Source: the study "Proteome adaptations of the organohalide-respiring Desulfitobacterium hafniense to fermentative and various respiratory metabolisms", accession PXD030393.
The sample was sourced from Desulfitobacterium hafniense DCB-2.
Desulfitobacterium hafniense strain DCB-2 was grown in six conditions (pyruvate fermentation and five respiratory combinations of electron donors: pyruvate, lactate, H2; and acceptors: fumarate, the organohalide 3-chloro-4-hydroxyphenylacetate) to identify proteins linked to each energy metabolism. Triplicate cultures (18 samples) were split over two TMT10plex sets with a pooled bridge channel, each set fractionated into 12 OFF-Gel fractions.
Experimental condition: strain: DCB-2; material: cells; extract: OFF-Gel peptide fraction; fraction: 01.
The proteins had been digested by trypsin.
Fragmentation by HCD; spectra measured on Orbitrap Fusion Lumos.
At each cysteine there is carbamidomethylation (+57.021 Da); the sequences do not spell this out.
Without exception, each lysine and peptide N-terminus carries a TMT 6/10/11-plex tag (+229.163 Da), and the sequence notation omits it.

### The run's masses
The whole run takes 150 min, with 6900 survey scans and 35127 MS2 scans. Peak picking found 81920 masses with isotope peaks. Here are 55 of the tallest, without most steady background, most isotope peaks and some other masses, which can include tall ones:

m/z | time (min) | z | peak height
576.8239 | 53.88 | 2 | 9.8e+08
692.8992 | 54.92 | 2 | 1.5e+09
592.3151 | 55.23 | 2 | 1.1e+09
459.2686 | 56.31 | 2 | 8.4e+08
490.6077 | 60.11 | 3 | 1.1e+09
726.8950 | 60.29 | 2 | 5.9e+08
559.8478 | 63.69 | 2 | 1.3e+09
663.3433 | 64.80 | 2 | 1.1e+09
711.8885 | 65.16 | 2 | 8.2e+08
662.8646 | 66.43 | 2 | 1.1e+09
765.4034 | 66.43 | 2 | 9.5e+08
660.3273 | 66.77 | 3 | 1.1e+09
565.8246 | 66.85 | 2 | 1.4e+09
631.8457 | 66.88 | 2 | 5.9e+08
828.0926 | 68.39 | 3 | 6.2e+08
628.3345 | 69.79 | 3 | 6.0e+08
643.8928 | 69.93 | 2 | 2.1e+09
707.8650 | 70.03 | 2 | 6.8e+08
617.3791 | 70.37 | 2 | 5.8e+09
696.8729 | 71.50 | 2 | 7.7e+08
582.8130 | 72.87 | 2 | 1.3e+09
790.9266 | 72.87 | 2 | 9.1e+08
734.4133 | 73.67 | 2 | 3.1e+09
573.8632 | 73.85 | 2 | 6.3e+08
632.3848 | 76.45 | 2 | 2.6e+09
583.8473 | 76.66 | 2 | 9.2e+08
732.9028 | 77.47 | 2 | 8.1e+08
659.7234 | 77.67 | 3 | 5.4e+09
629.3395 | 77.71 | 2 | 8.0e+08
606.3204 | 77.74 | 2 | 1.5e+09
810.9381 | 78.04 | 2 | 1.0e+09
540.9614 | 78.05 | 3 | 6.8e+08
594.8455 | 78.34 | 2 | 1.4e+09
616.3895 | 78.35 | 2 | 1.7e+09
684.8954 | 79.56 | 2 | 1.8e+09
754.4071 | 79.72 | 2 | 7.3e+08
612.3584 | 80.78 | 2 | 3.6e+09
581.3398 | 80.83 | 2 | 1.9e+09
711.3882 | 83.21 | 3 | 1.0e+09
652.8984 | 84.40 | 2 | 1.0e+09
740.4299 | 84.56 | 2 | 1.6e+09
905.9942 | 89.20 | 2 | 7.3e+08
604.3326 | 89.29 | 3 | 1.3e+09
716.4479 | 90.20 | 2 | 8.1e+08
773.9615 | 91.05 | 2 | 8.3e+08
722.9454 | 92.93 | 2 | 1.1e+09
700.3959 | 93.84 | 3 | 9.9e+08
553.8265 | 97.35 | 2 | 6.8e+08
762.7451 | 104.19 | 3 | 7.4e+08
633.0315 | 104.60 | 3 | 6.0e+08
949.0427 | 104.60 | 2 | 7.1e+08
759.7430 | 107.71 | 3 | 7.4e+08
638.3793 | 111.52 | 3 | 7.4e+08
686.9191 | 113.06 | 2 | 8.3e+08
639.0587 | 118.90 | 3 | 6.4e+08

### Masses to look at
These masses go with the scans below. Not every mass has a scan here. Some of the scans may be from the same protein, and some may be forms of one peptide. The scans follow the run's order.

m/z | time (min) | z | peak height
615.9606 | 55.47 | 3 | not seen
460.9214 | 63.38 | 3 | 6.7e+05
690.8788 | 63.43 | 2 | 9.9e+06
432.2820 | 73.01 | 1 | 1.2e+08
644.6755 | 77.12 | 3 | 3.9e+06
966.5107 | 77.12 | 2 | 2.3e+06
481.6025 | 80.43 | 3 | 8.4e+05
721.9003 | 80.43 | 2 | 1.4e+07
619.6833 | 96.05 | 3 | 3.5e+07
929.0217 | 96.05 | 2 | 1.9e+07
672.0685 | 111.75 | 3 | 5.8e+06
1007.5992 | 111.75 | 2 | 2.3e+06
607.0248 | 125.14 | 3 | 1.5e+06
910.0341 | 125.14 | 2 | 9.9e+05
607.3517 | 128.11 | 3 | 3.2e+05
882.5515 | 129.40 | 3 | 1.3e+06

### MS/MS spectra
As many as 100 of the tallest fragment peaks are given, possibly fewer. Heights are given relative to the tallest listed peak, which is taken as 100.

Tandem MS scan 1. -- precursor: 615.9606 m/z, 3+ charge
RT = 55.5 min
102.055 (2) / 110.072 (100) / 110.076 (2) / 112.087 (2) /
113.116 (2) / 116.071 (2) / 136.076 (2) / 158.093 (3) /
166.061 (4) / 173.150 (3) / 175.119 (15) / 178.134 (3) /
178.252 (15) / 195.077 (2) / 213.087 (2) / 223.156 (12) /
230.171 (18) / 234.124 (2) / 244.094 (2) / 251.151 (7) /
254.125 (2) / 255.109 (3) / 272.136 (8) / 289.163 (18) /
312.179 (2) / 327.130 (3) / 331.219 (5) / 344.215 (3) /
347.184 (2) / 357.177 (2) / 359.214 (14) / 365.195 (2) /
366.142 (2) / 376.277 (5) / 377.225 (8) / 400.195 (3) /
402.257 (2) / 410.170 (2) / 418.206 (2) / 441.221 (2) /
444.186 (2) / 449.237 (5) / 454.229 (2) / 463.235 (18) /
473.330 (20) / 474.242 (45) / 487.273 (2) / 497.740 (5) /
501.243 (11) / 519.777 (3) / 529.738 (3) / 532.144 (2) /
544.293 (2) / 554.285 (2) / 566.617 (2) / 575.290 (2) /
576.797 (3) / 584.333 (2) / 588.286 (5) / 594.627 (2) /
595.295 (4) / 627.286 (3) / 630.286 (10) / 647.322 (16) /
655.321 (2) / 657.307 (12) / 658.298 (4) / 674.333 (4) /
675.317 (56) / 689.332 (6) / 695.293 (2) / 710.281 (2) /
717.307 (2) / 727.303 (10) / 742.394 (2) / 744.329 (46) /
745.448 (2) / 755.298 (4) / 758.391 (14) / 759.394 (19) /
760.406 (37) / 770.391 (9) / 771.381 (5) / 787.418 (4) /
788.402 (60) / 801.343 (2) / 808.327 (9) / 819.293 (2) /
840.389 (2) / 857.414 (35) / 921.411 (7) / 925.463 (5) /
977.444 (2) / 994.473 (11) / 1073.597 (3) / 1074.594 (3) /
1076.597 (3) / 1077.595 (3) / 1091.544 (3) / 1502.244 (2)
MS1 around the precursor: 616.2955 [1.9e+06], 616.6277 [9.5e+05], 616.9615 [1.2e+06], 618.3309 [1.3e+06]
Possible sequences:
  EN[+0.9840]GGSIHINEM[+15.9949]ENR, 0.99
Source protein: Ferrous iron transport protein B (Dhaf_0292, B8G0U1)
Ions assigned:
102.055: imm. E
110.072: imm. H
112.087: imm. R-NH3
158.093: y1-NH3
175.119: y1
223.156: internal-IH-CO
230.171: cleaved tag
244.094: internal-NE
251.151: internal-IH
272.136: y2-NH3
289.163: y2
331.219: a1
357.177: internal-INE
359.214: b1
365.195: internal-HIN
400.195: y3-H2O
418.206: y3
454.229: b7-H2O++
463.235: b7++
474.242: b2
497.740: y8-CH4SO++
501.243: y4-CH4SO
519.777: b8++
529.738: y8++
576.797: b9++
588.286: b4
594.627: p-CH4SO+++
630.286: y5-CH4SO
647.322: a5
657.307: b5-H2O
675.317: b5
744.329: y13++
760.406: a6
770.391: b6-H2O
771.381: b6-NH3
788.402: b6
808.327: y6
857.414: y7-CH4SO
921.411: y7
925.463: b7
994.473: y8-CH4SO

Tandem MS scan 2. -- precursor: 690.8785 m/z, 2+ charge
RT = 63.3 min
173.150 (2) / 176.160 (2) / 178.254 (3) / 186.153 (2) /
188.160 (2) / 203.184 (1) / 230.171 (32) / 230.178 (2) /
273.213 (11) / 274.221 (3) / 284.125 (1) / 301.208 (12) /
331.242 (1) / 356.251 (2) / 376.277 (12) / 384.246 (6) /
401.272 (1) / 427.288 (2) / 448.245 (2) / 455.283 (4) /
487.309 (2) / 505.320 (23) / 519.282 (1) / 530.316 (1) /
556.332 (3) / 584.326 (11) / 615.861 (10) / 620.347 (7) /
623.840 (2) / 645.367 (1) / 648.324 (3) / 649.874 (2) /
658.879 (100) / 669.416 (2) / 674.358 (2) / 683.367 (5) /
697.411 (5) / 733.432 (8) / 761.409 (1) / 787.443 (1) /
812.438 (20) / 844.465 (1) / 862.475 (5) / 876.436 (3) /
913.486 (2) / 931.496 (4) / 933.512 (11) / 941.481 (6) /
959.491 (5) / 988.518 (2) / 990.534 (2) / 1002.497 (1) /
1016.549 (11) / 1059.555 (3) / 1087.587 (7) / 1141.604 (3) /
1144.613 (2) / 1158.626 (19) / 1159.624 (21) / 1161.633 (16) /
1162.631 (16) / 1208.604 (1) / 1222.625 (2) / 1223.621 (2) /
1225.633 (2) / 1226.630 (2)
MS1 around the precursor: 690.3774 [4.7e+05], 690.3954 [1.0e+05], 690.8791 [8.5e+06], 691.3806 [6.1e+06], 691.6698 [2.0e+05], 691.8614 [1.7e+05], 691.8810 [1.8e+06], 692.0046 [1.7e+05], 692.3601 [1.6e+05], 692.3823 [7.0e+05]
Possible sequences:
  AM[+15.9949]AELDEK, 0.99
Source protein: Cobalamin B12-binding domain protein (Dhaf_1605, B8FPC9)
Ions assigned:
230.171: cleaved tag
273.213: a1
301.208: b1
376.277: y1
384.246: b2-CH4SO
448.245: b2
455.283: b3-CH4SO
487.309: y2-H2O
505.320: y2
519.282: b3
584.326: b4-CH4SO
620.347: y3
648.324: b4
658.879: p-CH4SO++
697.411: b5-CH4SO
733.432: y4
761.409: b5
812.438: b6-CH4SO
844.465: y5-H2O
862.475: y5
876.436: b6
933.512: y6
941.481: b7-CH4SO
1016.549: y7-CH4SO

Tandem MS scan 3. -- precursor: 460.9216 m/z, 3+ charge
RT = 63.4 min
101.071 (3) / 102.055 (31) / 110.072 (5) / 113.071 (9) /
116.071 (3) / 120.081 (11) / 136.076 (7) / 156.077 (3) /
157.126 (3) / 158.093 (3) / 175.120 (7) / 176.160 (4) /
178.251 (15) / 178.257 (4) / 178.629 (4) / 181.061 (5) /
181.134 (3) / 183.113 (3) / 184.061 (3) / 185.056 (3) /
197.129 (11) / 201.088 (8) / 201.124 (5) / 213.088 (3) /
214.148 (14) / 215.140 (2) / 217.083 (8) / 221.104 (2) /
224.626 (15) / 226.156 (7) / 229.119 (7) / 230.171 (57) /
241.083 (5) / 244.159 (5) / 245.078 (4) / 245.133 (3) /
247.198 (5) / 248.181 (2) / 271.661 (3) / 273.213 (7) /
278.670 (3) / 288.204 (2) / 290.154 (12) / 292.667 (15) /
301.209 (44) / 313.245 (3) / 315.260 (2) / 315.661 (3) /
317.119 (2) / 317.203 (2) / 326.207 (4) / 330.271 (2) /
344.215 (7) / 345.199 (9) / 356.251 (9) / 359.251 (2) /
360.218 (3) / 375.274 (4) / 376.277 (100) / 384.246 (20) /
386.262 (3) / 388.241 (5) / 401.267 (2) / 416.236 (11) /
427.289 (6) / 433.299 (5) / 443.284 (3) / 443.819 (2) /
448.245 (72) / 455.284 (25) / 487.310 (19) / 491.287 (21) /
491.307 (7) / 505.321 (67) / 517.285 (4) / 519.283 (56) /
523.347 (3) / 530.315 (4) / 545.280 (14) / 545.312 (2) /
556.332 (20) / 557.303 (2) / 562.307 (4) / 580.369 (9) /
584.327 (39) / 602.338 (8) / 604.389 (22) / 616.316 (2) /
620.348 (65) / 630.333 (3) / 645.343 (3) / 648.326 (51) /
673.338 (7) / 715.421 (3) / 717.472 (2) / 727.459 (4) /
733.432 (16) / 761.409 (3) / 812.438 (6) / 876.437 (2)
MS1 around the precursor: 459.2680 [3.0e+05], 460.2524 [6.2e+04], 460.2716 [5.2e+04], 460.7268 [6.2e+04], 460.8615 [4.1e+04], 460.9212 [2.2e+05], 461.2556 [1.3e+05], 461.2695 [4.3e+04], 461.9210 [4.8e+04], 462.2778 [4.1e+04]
Same neutral mass as scan 2, in a different charge state and at about the same time. Recurring here: that scan's b3, b4, b5, b6, y1, y2, y3 and y4.
Possible sequences:
  AM[+15.9949]AELDEK, 0.99
Source protein: Cobalamin B12-binding domain protein (Dhaf_1605, B8FPC9)
Ions assigned:
102.055: imm. E
201.088: internal-AE
201.124: internal-LD-CO
217.083: internal-DE-CO
229.119: internal-LD
230.171: cleaved tag
244.159: y2-H2O++
245.078: internal-DE
273.213: a1
301.209: b1
359.251: y1-NH3
376.277: y1
384.246: b2-CH4SO
448.245: b2
455.284: b3-CH4SO
487.310: y2-H2O
491.287: a3
505.321: y2
519.283: b3
584.327: b4-CH4SO
602.338: y3-H2O
620.348: y3
648.326: b4
715.421: y4-H2O
733.432: y4
761.409: b5
812.438: b6-CH4SO
876.437: b6

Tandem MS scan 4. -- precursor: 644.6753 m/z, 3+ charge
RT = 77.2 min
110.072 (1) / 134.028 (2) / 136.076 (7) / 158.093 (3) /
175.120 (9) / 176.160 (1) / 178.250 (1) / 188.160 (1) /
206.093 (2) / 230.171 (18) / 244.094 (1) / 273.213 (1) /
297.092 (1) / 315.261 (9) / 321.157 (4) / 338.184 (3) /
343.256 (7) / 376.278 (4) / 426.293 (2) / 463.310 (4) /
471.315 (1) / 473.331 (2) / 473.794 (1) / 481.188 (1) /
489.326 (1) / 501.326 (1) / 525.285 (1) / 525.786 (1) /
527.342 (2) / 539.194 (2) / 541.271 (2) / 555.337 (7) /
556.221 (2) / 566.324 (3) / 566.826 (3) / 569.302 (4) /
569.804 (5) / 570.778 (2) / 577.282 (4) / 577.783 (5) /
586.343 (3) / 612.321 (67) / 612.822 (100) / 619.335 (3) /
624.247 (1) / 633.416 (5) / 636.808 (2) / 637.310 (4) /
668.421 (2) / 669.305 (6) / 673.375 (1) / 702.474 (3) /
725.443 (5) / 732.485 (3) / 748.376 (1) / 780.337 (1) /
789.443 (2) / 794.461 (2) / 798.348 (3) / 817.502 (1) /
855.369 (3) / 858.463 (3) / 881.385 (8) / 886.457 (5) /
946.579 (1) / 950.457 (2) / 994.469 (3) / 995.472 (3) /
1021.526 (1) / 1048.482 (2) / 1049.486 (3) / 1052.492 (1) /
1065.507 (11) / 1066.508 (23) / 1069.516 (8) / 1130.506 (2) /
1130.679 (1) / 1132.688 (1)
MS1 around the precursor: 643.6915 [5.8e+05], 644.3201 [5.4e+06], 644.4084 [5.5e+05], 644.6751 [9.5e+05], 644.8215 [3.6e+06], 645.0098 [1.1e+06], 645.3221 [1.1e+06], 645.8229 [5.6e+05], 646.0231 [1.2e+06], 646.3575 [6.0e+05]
Possible sequences:
  IEEM[+15.9949]NLYTTESK, 0.90
Source protein: Cobalamin B12-binding domain protein (Dhaf_1605, B8FPC9)
Ions assigned:
136.076: imm. Y
230.171: cleaved tag
315.261: a1
343.256: b1
376.278: y1
463.310: y2
748.376: b4

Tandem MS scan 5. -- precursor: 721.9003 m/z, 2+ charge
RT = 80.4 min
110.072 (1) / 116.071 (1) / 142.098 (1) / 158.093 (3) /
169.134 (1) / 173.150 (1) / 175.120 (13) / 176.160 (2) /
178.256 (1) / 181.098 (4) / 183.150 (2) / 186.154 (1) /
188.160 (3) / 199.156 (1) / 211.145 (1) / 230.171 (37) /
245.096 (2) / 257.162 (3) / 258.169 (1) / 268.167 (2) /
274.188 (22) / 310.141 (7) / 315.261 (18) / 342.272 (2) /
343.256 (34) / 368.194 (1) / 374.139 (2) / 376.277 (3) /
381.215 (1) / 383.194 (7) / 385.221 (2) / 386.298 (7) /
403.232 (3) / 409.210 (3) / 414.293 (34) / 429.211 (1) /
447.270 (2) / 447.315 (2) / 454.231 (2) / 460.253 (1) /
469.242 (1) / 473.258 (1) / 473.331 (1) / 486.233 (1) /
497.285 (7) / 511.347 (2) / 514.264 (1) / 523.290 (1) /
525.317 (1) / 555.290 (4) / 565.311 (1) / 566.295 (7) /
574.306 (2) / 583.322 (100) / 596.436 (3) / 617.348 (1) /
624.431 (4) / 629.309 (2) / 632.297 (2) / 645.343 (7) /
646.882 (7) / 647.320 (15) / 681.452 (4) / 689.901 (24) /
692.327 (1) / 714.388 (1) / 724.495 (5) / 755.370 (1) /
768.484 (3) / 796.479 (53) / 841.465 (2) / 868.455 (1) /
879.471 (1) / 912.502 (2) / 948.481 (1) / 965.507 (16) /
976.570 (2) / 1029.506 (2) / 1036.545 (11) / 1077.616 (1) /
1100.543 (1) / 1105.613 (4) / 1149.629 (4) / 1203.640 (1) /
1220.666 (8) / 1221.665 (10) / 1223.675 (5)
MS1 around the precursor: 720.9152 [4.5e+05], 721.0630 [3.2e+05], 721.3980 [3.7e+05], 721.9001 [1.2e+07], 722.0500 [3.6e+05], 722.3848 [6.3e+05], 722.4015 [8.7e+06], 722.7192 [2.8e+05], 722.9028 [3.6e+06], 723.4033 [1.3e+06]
Possible sequences:
  LAPLGDPM[+15.9949]EVR, 0.99
Source protein: Ferrous iron transport protein B (Dhaf_0292, B8G0U1)
Ions assigned:
158.093: y1-NH3
175.120: y1
230.171: cleaved tag
257.162: y2-NH3
268.167: internal-PLG
274.188: y2
315.261: a1
343.256: b1
374.139: internal-PM[+15.9949]E
383.194: internal-PLGD
385.221: y3-H2O
386.298: a2
403.232: y3
414.293: b2
511.347: b3
583.322: y5-CH4SO
596.436: a4
624.431: b4
629.309: y5-H2O
647.320: y5
681.452: b5
689.901: p-CH4SO++
755.370: y7-CH4SO
768.484: a6
796.479: b6
868.455: y8-CH4SO
965.507: y9-CH4SO
976.570: b8-CH4SO
1029.506: y9
1036.545: y10-CH4SO
1100.543: y10
1105.613: b9-CH4SO

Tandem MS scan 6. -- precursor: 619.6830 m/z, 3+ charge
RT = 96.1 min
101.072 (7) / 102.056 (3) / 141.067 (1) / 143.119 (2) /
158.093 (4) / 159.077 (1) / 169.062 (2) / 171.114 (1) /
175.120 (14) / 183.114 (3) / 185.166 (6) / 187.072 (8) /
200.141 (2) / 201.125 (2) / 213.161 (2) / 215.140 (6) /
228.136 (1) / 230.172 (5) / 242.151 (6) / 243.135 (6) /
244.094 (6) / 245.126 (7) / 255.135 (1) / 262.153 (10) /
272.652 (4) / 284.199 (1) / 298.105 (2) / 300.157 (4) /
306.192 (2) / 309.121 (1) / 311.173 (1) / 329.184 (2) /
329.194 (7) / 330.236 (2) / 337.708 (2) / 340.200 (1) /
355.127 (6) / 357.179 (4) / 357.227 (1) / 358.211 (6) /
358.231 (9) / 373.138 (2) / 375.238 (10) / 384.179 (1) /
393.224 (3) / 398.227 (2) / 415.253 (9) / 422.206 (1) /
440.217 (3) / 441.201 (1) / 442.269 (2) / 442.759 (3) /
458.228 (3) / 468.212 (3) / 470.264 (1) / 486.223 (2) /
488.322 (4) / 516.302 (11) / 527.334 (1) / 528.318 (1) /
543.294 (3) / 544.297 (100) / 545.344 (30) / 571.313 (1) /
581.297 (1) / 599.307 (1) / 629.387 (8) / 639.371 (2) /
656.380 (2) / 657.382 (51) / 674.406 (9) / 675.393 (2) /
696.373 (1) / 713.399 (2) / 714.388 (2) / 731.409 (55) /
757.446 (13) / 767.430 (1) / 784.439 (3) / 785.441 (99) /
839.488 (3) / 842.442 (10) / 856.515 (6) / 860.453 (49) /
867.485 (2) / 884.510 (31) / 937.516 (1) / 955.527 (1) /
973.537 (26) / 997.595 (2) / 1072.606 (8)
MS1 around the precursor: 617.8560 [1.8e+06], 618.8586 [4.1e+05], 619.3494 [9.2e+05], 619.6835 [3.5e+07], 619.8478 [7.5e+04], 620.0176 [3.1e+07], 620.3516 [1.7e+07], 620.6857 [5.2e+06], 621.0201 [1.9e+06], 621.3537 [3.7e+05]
Possible sequences:
  QGELQVIEGEGLLSR, 0.99
Source protein: Peptide deformylase (def, B8FS81)
Ions assigned:
101.072: imm. Q
102.056: imm. E
143.119: internal-GL-CO
158.093: y1-NH3
159.077: internal-GE-CO
169.062: internal-GE-H2O
171.114: internal-GL
175.120: y1
183.114: internal-LS-H2O
185.166: internal-VI-CO
187.072: internal-GE
200.141: internal-QV-CO
201.125: internal-LS
213.161: internal-VI
215.140: internal-EL-CO
228.136: internal-QV
230.172: cleaved tag
242.151: internal-LQ
243.135: internal-EL
244.094: internal-GEG
245.126: y2-NH3
262.153: y2
284.199: internal-GLL
300.157: internal-GEL
329.184: y6-NH3++
330.236: a1
357.179: internal-GEGL
357.227: y3-H2O
358.211: y3-NH3
358.231: b1
373.138: internal-EGEG
375.238: y3
398.227: b2-NH3
415.253: b2
470.264: internal-ELQV
488.322: y4
516.302: a3
527.334: y5-H2O
528.318: y5-NH3
544.297: b3
545.344: y5
629.387: a4
639.371: b4-H2O
656.380: y6-H2O
657.382: b4
713.399: y7-H2O
714.388: y7-NH3
731.409: y7
757.446: a5
767.430: b5-H2O
785.441: b5
842.442: y8-H2O
856.515: a6
860.453: y8
867.485: b6-NH3
884.510: b6
955.527: y9-H2O
973.537: y9
997.595: b7
1072.606: y10

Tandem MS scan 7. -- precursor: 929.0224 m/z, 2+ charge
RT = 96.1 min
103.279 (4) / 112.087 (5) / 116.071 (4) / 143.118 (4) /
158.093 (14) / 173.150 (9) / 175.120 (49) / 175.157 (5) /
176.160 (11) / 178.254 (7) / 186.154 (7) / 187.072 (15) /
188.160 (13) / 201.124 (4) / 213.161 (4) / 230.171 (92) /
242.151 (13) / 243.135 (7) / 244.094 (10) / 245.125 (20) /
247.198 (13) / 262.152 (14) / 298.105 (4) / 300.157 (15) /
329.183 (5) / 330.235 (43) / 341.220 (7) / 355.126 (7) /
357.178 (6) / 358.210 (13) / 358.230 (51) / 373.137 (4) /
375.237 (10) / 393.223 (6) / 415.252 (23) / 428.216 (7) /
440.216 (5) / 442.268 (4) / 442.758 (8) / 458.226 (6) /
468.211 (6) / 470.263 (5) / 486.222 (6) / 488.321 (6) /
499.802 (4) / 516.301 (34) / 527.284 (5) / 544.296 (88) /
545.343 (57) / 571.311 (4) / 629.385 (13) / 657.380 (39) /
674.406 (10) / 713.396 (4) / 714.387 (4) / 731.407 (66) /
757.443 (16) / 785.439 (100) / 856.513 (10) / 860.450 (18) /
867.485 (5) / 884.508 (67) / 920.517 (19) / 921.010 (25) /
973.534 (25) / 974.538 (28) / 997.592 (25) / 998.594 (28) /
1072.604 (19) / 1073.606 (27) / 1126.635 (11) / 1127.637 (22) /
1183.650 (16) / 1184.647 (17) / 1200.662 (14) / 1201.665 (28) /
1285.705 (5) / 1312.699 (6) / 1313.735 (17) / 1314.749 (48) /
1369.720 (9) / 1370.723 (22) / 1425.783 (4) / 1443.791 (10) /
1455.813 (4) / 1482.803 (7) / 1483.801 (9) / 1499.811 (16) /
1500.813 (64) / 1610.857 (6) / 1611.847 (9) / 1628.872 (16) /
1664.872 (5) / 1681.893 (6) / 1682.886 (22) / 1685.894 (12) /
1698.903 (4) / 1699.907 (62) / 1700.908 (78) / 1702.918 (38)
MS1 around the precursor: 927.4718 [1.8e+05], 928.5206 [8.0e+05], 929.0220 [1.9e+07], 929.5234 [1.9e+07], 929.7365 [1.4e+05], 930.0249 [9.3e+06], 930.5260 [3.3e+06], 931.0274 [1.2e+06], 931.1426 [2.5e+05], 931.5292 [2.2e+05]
Same neutral mass as scan 6, in a different charge state and at about the same time. Recurring here: that scan's y2, y3, y4, y5, y7, y8, y9 and y10.
Possible sequences:
  QGELQVIEGEGLLSR, 0.99
Source protein: Peptide deformylase (def, B8FS81)
Ions assigned:
112.087: imm. R-NH3
158.093: y1-NH3
175.120: y1
187.072: internal-GE
201.124: internal-LS
213.161: internal-VI
230.171: cleaved tag
242.151: internal-LQ
243.135: internal-EL
244.094: internal-GEG
245.125: y2-NH3
262.152: y2
300.157: internal-GEL
330.235: a1
341.220: internal-LQV
357.178: internal-GEGL
358.210: y3-NH3
358.230: b1
373.137: internal-EGEG
375.237: y3
415.252: b2
428.216: internal-GELQ
470.263: internal-ELQV
488.321: y4
516.301: a3
544.296: b3
545.343: y5
629.385: a4
657.380: b4
713.396: y7-H2O
714.387: y7-NH3
731.407: y7
757.443: a5
785.439: b5
856.513: a6
860.450: y8
867.485: b6-NH3
884.508: b6
973.534: y9
974.538: y9 M+1
997.592: b7
998.594: b7 M+1
1072.604: y10
1126.635: b8
1183.650: b9
1184.647: b9 M+1
1200.662: y11
1312.699: b10
1313.735: y12
1369.720: b11
1482.803: b12
1483.801: b12 M+1
1499.811: y14

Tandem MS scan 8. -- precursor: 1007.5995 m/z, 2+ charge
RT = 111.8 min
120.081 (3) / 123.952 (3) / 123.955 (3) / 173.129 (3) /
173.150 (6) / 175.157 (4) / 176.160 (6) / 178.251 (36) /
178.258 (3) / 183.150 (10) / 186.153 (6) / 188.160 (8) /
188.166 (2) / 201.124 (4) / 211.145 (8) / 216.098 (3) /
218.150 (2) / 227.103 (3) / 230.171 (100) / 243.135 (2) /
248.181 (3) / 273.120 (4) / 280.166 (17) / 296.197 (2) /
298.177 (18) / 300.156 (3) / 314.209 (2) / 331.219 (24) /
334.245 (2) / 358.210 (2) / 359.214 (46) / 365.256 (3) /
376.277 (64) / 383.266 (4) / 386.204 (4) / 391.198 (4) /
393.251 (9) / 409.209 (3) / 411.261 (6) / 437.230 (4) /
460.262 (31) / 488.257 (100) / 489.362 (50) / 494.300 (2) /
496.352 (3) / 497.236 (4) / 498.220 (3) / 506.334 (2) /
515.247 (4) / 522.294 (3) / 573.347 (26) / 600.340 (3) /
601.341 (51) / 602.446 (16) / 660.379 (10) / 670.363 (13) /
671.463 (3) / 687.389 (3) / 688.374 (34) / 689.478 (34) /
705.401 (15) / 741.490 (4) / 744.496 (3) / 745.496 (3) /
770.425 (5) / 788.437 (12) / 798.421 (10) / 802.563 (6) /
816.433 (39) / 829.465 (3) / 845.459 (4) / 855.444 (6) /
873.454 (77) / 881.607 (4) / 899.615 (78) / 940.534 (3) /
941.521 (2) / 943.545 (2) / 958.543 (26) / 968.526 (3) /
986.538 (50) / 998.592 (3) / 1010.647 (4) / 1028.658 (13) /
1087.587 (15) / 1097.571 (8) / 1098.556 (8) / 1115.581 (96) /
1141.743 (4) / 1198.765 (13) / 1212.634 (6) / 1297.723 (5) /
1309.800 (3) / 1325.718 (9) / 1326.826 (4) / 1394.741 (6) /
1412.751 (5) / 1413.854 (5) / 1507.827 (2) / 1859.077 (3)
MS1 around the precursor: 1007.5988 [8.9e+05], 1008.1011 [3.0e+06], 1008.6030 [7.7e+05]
Possible sequences:
  EELSQGLEPLSILK, 0.99
Source protein: Cobalamin B12-binding domain protein (Dhaf_1605, B8FPC9)
Ions assigned:
173.129: internal-LS-CO
183.150: internal-PL-CO
201.124: internal-LS
211.145: internal-PL
216.098: internal-SQ
227.103: internal-EP
230.171: cleaved tag
243.135: internal-EL
273.120: internal-SQG
280.166: internal-PLS-H2O
296.197: internal-LSI-H2O
298.177: internal-PLS
300.156: internal-GLE
314.209: internal-LSI
331.219: a1
359.214: b1
376.277: y1
386.204: internal-LSQG
411.261: internal-PLSI
460.262: a2
488.257: b2
489.362: y2
573.347: a3
601.341: b3
602.446: y3
660.379: a4
670.363: b4-H2O
671.463: y4-H2O
688.374: b4
689.478: y4
788.437: a5
798.421: b5-H2O
802.563: y5
816.433: b5
845.459: a6
855.444: b6-H2O
873.454: b6
881.607: y6-H2O
899.615: y6
958.543: a7
968.526: b7-H2O
986.538: b7
998.592: p-H2O++
1010.647: y7-H2O
1028.658: y7
1087.587: a8
1097.571: b8-H2O
1098.556: b8-NH3
1115.581: b8
1141.743: y8
1198.765: y9
1212.634: b9
1297.723: a10
1309.800: y10-NH3
1325.718: b10
1326.826: y10
1394.741: b11-H2O
1412.751: b11
1413.854: y11
1507.827: b12-H2O

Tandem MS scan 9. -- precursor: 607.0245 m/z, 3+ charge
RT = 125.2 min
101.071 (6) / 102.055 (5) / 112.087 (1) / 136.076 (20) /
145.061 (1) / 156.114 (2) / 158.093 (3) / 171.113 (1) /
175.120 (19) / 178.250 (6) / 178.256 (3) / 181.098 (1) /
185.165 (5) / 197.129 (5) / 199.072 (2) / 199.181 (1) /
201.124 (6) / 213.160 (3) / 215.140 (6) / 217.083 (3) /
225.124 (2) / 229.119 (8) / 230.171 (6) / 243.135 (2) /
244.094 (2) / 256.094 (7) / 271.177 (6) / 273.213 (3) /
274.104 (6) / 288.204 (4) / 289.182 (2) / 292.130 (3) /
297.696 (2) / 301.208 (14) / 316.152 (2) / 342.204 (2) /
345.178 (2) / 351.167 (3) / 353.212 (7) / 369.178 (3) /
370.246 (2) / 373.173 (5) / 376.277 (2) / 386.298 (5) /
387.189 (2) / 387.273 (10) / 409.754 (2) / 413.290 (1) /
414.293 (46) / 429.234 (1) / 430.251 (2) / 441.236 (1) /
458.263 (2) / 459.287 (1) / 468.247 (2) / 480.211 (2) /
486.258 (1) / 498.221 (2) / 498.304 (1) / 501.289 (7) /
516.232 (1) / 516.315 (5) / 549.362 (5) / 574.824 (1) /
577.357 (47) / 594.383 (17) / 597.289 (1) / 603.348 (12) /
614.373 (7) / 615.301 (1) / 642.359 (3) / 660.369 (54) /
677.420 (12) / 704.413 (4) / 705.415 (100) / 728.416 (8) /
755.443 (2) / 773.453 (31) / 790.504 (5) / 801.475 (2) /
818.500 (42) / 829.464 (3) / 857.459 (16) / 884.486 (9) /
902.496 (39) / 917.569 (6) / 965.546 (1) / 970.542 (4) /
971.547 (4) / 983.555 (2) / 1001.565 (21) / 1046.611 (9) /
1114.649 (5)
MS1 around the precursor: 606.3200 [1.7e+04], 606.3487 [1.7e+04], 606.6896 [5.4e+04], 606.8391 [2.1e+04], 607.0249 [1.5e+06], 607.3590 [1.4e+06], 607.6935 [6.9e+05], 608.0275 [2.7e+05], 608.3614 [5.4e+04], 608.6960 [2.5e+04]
Possible sequences:
  AIYQIVEIGSEVLR, 0.99
Source protein: Peptide deformylase (def, B8FS81)
Ions assigned:
101.071: imm. Q
102.055: imm. E
112.087: imm. R-NH3
136.076: imm. Y
145.061: internal-GS
158.093: y1-NH3
171.113: internal-IG
175.120: y1
185.165: internal-IV-CO
199.072: internal-SE-H2O
201.124: internal-VE-CO
213.160: internal-IV
215.140: internal-EI-CO
217.083: internal-SE
225.124: internal-EI-H2O
229.119: internal-VE
230.171: cleaved tag
243.135: internal-EI
256.094: internal-GSE-H2O
271.177: y2-NH3
273.213: a1
274.104: internal-GSE
288.204: y2
292.130: internal-YQ
301.208: b1
316.152: internal-SEV
342.204: internal-IVE
370.246: y3-NH3
373.173: internal-GSEV
386.298: a2
387.189: internal-EIGS
387.273: y3
414.293: b2
429.234: internal-SEVL
498.304: y4-H2O
501.289: y9++
516.315: y4
549.362: a3
577.357: b3
603.348: y5
642.359: y6-H2O
660.369: y6
677.420: a4
705.415: b4
755.443: y7-H2O
773.453: y7
790.504: a5
801.475: b5-NH3
818.500: b5
884.486: y8-H2O
902.496: y8
917.569: b6
983.555: y9-H2O
1001.565: y9
1046.611: b7
1114.649: y10

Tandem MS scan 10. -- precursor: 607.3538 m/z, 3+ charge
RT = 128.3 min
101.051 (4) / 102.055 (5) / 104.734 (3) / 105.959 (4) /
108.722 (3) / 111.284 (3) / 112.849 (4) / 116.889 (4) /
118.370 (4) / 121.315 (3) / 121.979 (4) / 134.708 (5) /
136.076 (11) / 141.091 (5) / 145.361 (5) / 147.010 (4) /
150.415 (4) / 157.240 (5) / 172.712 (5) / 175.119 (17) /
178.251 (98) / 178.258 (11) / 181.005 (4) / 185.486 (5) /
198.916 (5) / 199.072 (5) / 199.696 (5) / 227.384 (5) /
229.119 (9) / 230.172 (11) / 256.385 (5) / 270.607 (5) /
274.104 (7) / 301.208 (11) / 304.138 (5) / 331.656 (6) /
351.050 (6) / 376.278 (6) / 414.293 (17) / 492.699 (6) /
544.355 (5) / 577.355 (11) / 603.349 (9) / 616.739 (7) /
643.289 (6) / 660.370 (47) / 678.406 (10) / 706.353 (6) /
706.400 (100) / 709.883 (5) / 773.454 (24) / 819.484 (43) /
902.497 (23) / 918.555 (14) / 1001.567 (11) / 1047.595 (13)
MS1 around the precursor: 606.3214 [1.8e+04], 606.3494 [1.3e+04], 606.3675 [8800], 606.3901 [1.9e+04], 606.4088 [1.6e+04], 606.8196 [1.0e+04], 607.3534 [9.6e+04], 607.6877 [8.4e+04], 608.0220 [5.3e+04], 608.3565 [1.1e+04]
Relative to scan 9, the neutral mass is about 0.99 Da heavier. The peaks in common include scan 9's b2, b3, y1, y5, y6, y7, y8 and y9. Moved by the same mass: scan 9's b4 to 706.400, b5 to 819.484, b6 to 918.555, b7 to 1047.595.
Possible sequences:
  AIYQ[+0.9840]IVEIGSEVLR, 0.99
Source protein: Peptide deformylase (def, B8FS81)
Ions assigned:
102.055: imm. E
136.076: imm. Y
175.119: y1
229.119: internal-VE
230.172: cleaved tag
274.104: internal-GSE
301.208: b1
414.293: b2
577.355: b3
603.349: y5
660.370: y6
678.406: a4
706.400: b4
773.454: y7
819.484: b5
902.497: y8
918.555: b6
1001.567: y9
1047.595: b7

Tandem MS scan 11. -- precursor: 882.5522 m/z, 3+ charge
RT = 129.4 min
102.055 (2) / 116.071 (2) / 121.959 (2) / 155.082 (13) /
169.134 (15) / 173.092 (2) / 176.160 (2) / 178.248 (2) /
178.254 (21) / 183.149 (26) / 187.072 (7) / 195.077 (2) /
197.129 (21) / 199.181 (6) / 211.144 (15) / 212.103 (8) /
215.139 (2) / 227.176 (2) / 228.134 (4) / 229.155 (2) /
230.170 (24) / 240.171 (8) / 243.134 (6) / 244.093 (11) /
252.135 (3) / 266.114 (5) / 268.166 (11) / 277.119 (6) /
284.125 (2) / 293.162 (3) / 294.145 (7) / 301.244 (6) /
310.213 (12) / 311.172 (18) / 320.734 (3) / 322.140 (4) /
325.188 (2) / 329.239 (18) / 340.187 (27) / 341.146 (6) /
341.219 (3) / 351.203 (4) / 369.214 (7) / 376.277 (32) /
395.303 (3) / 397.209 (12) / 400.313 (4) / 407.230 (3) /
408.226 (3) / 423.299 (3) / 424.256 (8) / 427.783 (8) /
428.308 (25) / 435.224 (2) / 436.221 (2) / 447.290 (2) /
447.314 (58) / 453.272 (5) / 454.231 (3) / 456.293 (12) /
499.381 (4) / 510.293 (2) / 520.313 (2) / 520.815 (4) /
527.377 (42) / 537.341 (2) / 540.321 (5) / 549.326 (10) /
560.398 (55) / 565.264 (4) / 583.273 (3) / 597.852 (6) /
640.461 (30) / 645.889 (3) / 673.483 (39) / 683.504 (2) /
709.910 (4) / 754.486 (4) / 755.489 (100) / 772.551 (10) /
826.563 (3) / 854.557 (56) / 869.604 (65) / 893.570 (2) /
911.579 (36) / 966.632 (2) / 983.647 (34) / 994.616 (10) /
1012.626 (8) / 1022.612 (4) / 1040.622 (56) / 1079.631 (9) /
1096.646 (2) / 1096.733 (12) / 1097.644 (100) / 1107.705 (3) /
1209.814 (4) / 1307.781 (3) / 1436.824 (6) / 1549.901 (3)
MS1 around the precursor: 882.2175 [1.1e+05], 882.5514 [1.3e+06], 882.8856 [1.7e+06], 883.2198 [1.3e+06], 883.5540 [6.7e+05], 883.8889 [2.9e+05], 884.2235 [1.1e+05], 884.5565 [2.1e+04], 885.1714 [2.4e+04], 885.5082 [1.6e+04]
Possible sequences:
  VVVIDVGEGPLELINPVIIAK, 0.65
  VVVIDVGEGPIELINPVIIAK, 0.30
Source protein: Peptide deformylase (def, B8FS81)
Ions assigned for the leading candidate:
102.055: imm. E
155.082: internal-GP
169.134: internal-PV-CO
183.149: internal-PL-CO
187.072: internal-GE
197.129: internal-PV
199.181: internal-LI-CO
211.144: internal-PL
212.103: internal-NP
215.139: internal-LE-CO
227.176: internal-LI
228.134: internal-IN
230.170: cleaved tag
243.134: internal-LE
244.093: internal-GEG
266.114: internal-EGP-H2O
268.166: internal-GPL
284.125: internal-EGP
301.244: a1
310.213: internal-PVI
311.172: internal-NPV
325.188: internal-INP
329.239: b1
340.187: internal-PLE
341.146: internal-GEGP
341.219: internal-LIN
376.277: y1
397.209: internal-EGPL
400.313: a2
423.299: internal-PVII
424.256: internal-INPV
428.308: b2
447.314: y2
453.272: internal-PLEL
499.381: a3
527.377: b3
560.398: y3
640.461: b4
673.483: y4
755.489: b5
772.551: y5
826.563: a6
854.557: b6
869.604: y6
893.570: b7-H2O
911.579: b7
983.647: y7
1012.626: a8
1022.612: b8-H2O
1040.622: b8
1079.631: b9-H2O
1096.733: y8
1097.644: b9
1209.814: y9
1307.781: b11
1436.824: b12
1549.901: b13

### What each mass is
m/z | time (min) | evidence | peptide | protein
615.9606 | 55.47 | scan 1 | EN[+0.9840]GGSIHINEM[+15.9949]ENR | Ferrous iron transport protein B (B8G0U1)
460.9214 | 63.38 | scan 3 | AM[+15.9949]AELDEK | Cobalamin B12-binding domain protein (B8FPC9)
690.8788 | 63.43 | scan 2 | AM[+15.9949]AELDEK | Cobalamin B12-binding domain protein (B8FPC9)
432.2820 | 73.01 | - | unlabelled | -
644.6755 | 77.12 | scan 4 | IEEM[+15.9949]NLYTTESK | Cobalamin B12-binding domain protein (B8FPC9)
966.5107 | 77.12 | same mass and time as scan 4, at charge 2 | IEEM[+15.9949]NLYTTESK | Cobalamin B12-binding domain protein (B8FPC9)
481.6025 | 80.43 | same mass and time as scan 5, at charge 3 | LAPLGDPM[+15.9949]EVR | Ferrous iron transport protein B (B8G0U1)
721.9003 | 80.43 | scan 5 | LAPLGDPM[+15.9949]EVR | Ferrous iron transport protein B (B8G0U1)
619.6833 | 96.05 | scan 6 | QGELQVIEGEGLLSR | def
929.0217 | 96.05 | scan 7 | QGELQVIEGEGLLSR | def
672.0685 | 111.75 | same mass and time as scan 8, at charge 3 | EELSQGLEPLSILK | Cobalamin B12-binding domain protein (B8FPC9)
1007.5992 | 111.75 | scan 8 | EELSQGLEPLSILK | Cobalamin B12-binding domain protein (B8FPC9)
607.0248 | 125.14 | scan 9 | AIYQIVEIGSEVLR | def
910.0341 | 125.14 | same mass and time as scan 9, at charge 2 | AIYQIVEIGSEVLR | def
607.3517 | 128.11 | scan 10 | AIYQ[+0.9840]IVEIGSEVLR | def
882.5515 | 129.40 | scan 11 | VVVIDVGEGPLELINPVIIAK (I or L uncertain) | def

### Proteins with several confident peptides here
- Scans 1 and 5: 2 peptides of Ferrous iron transport protein B (Dhaf_0292, B8G0U1). These scans cover residues 43-53 and 234-247 of its 784 residues.
- Scans 2, 3, 4 and 8: 3 peptides of Cobalamin B12-binding domain protein (Dhaf_1605, B8FPC9). These scans cover residues 11-18, 26-39 and 75-86 of its 212 residues.
- Scans 6, 7, 9, 10 and 11: 3 peptides of Peptide deformylase (def, B8FS81). These scans cover residues 2-15, 58-78 and 112-126 of its 150 residues.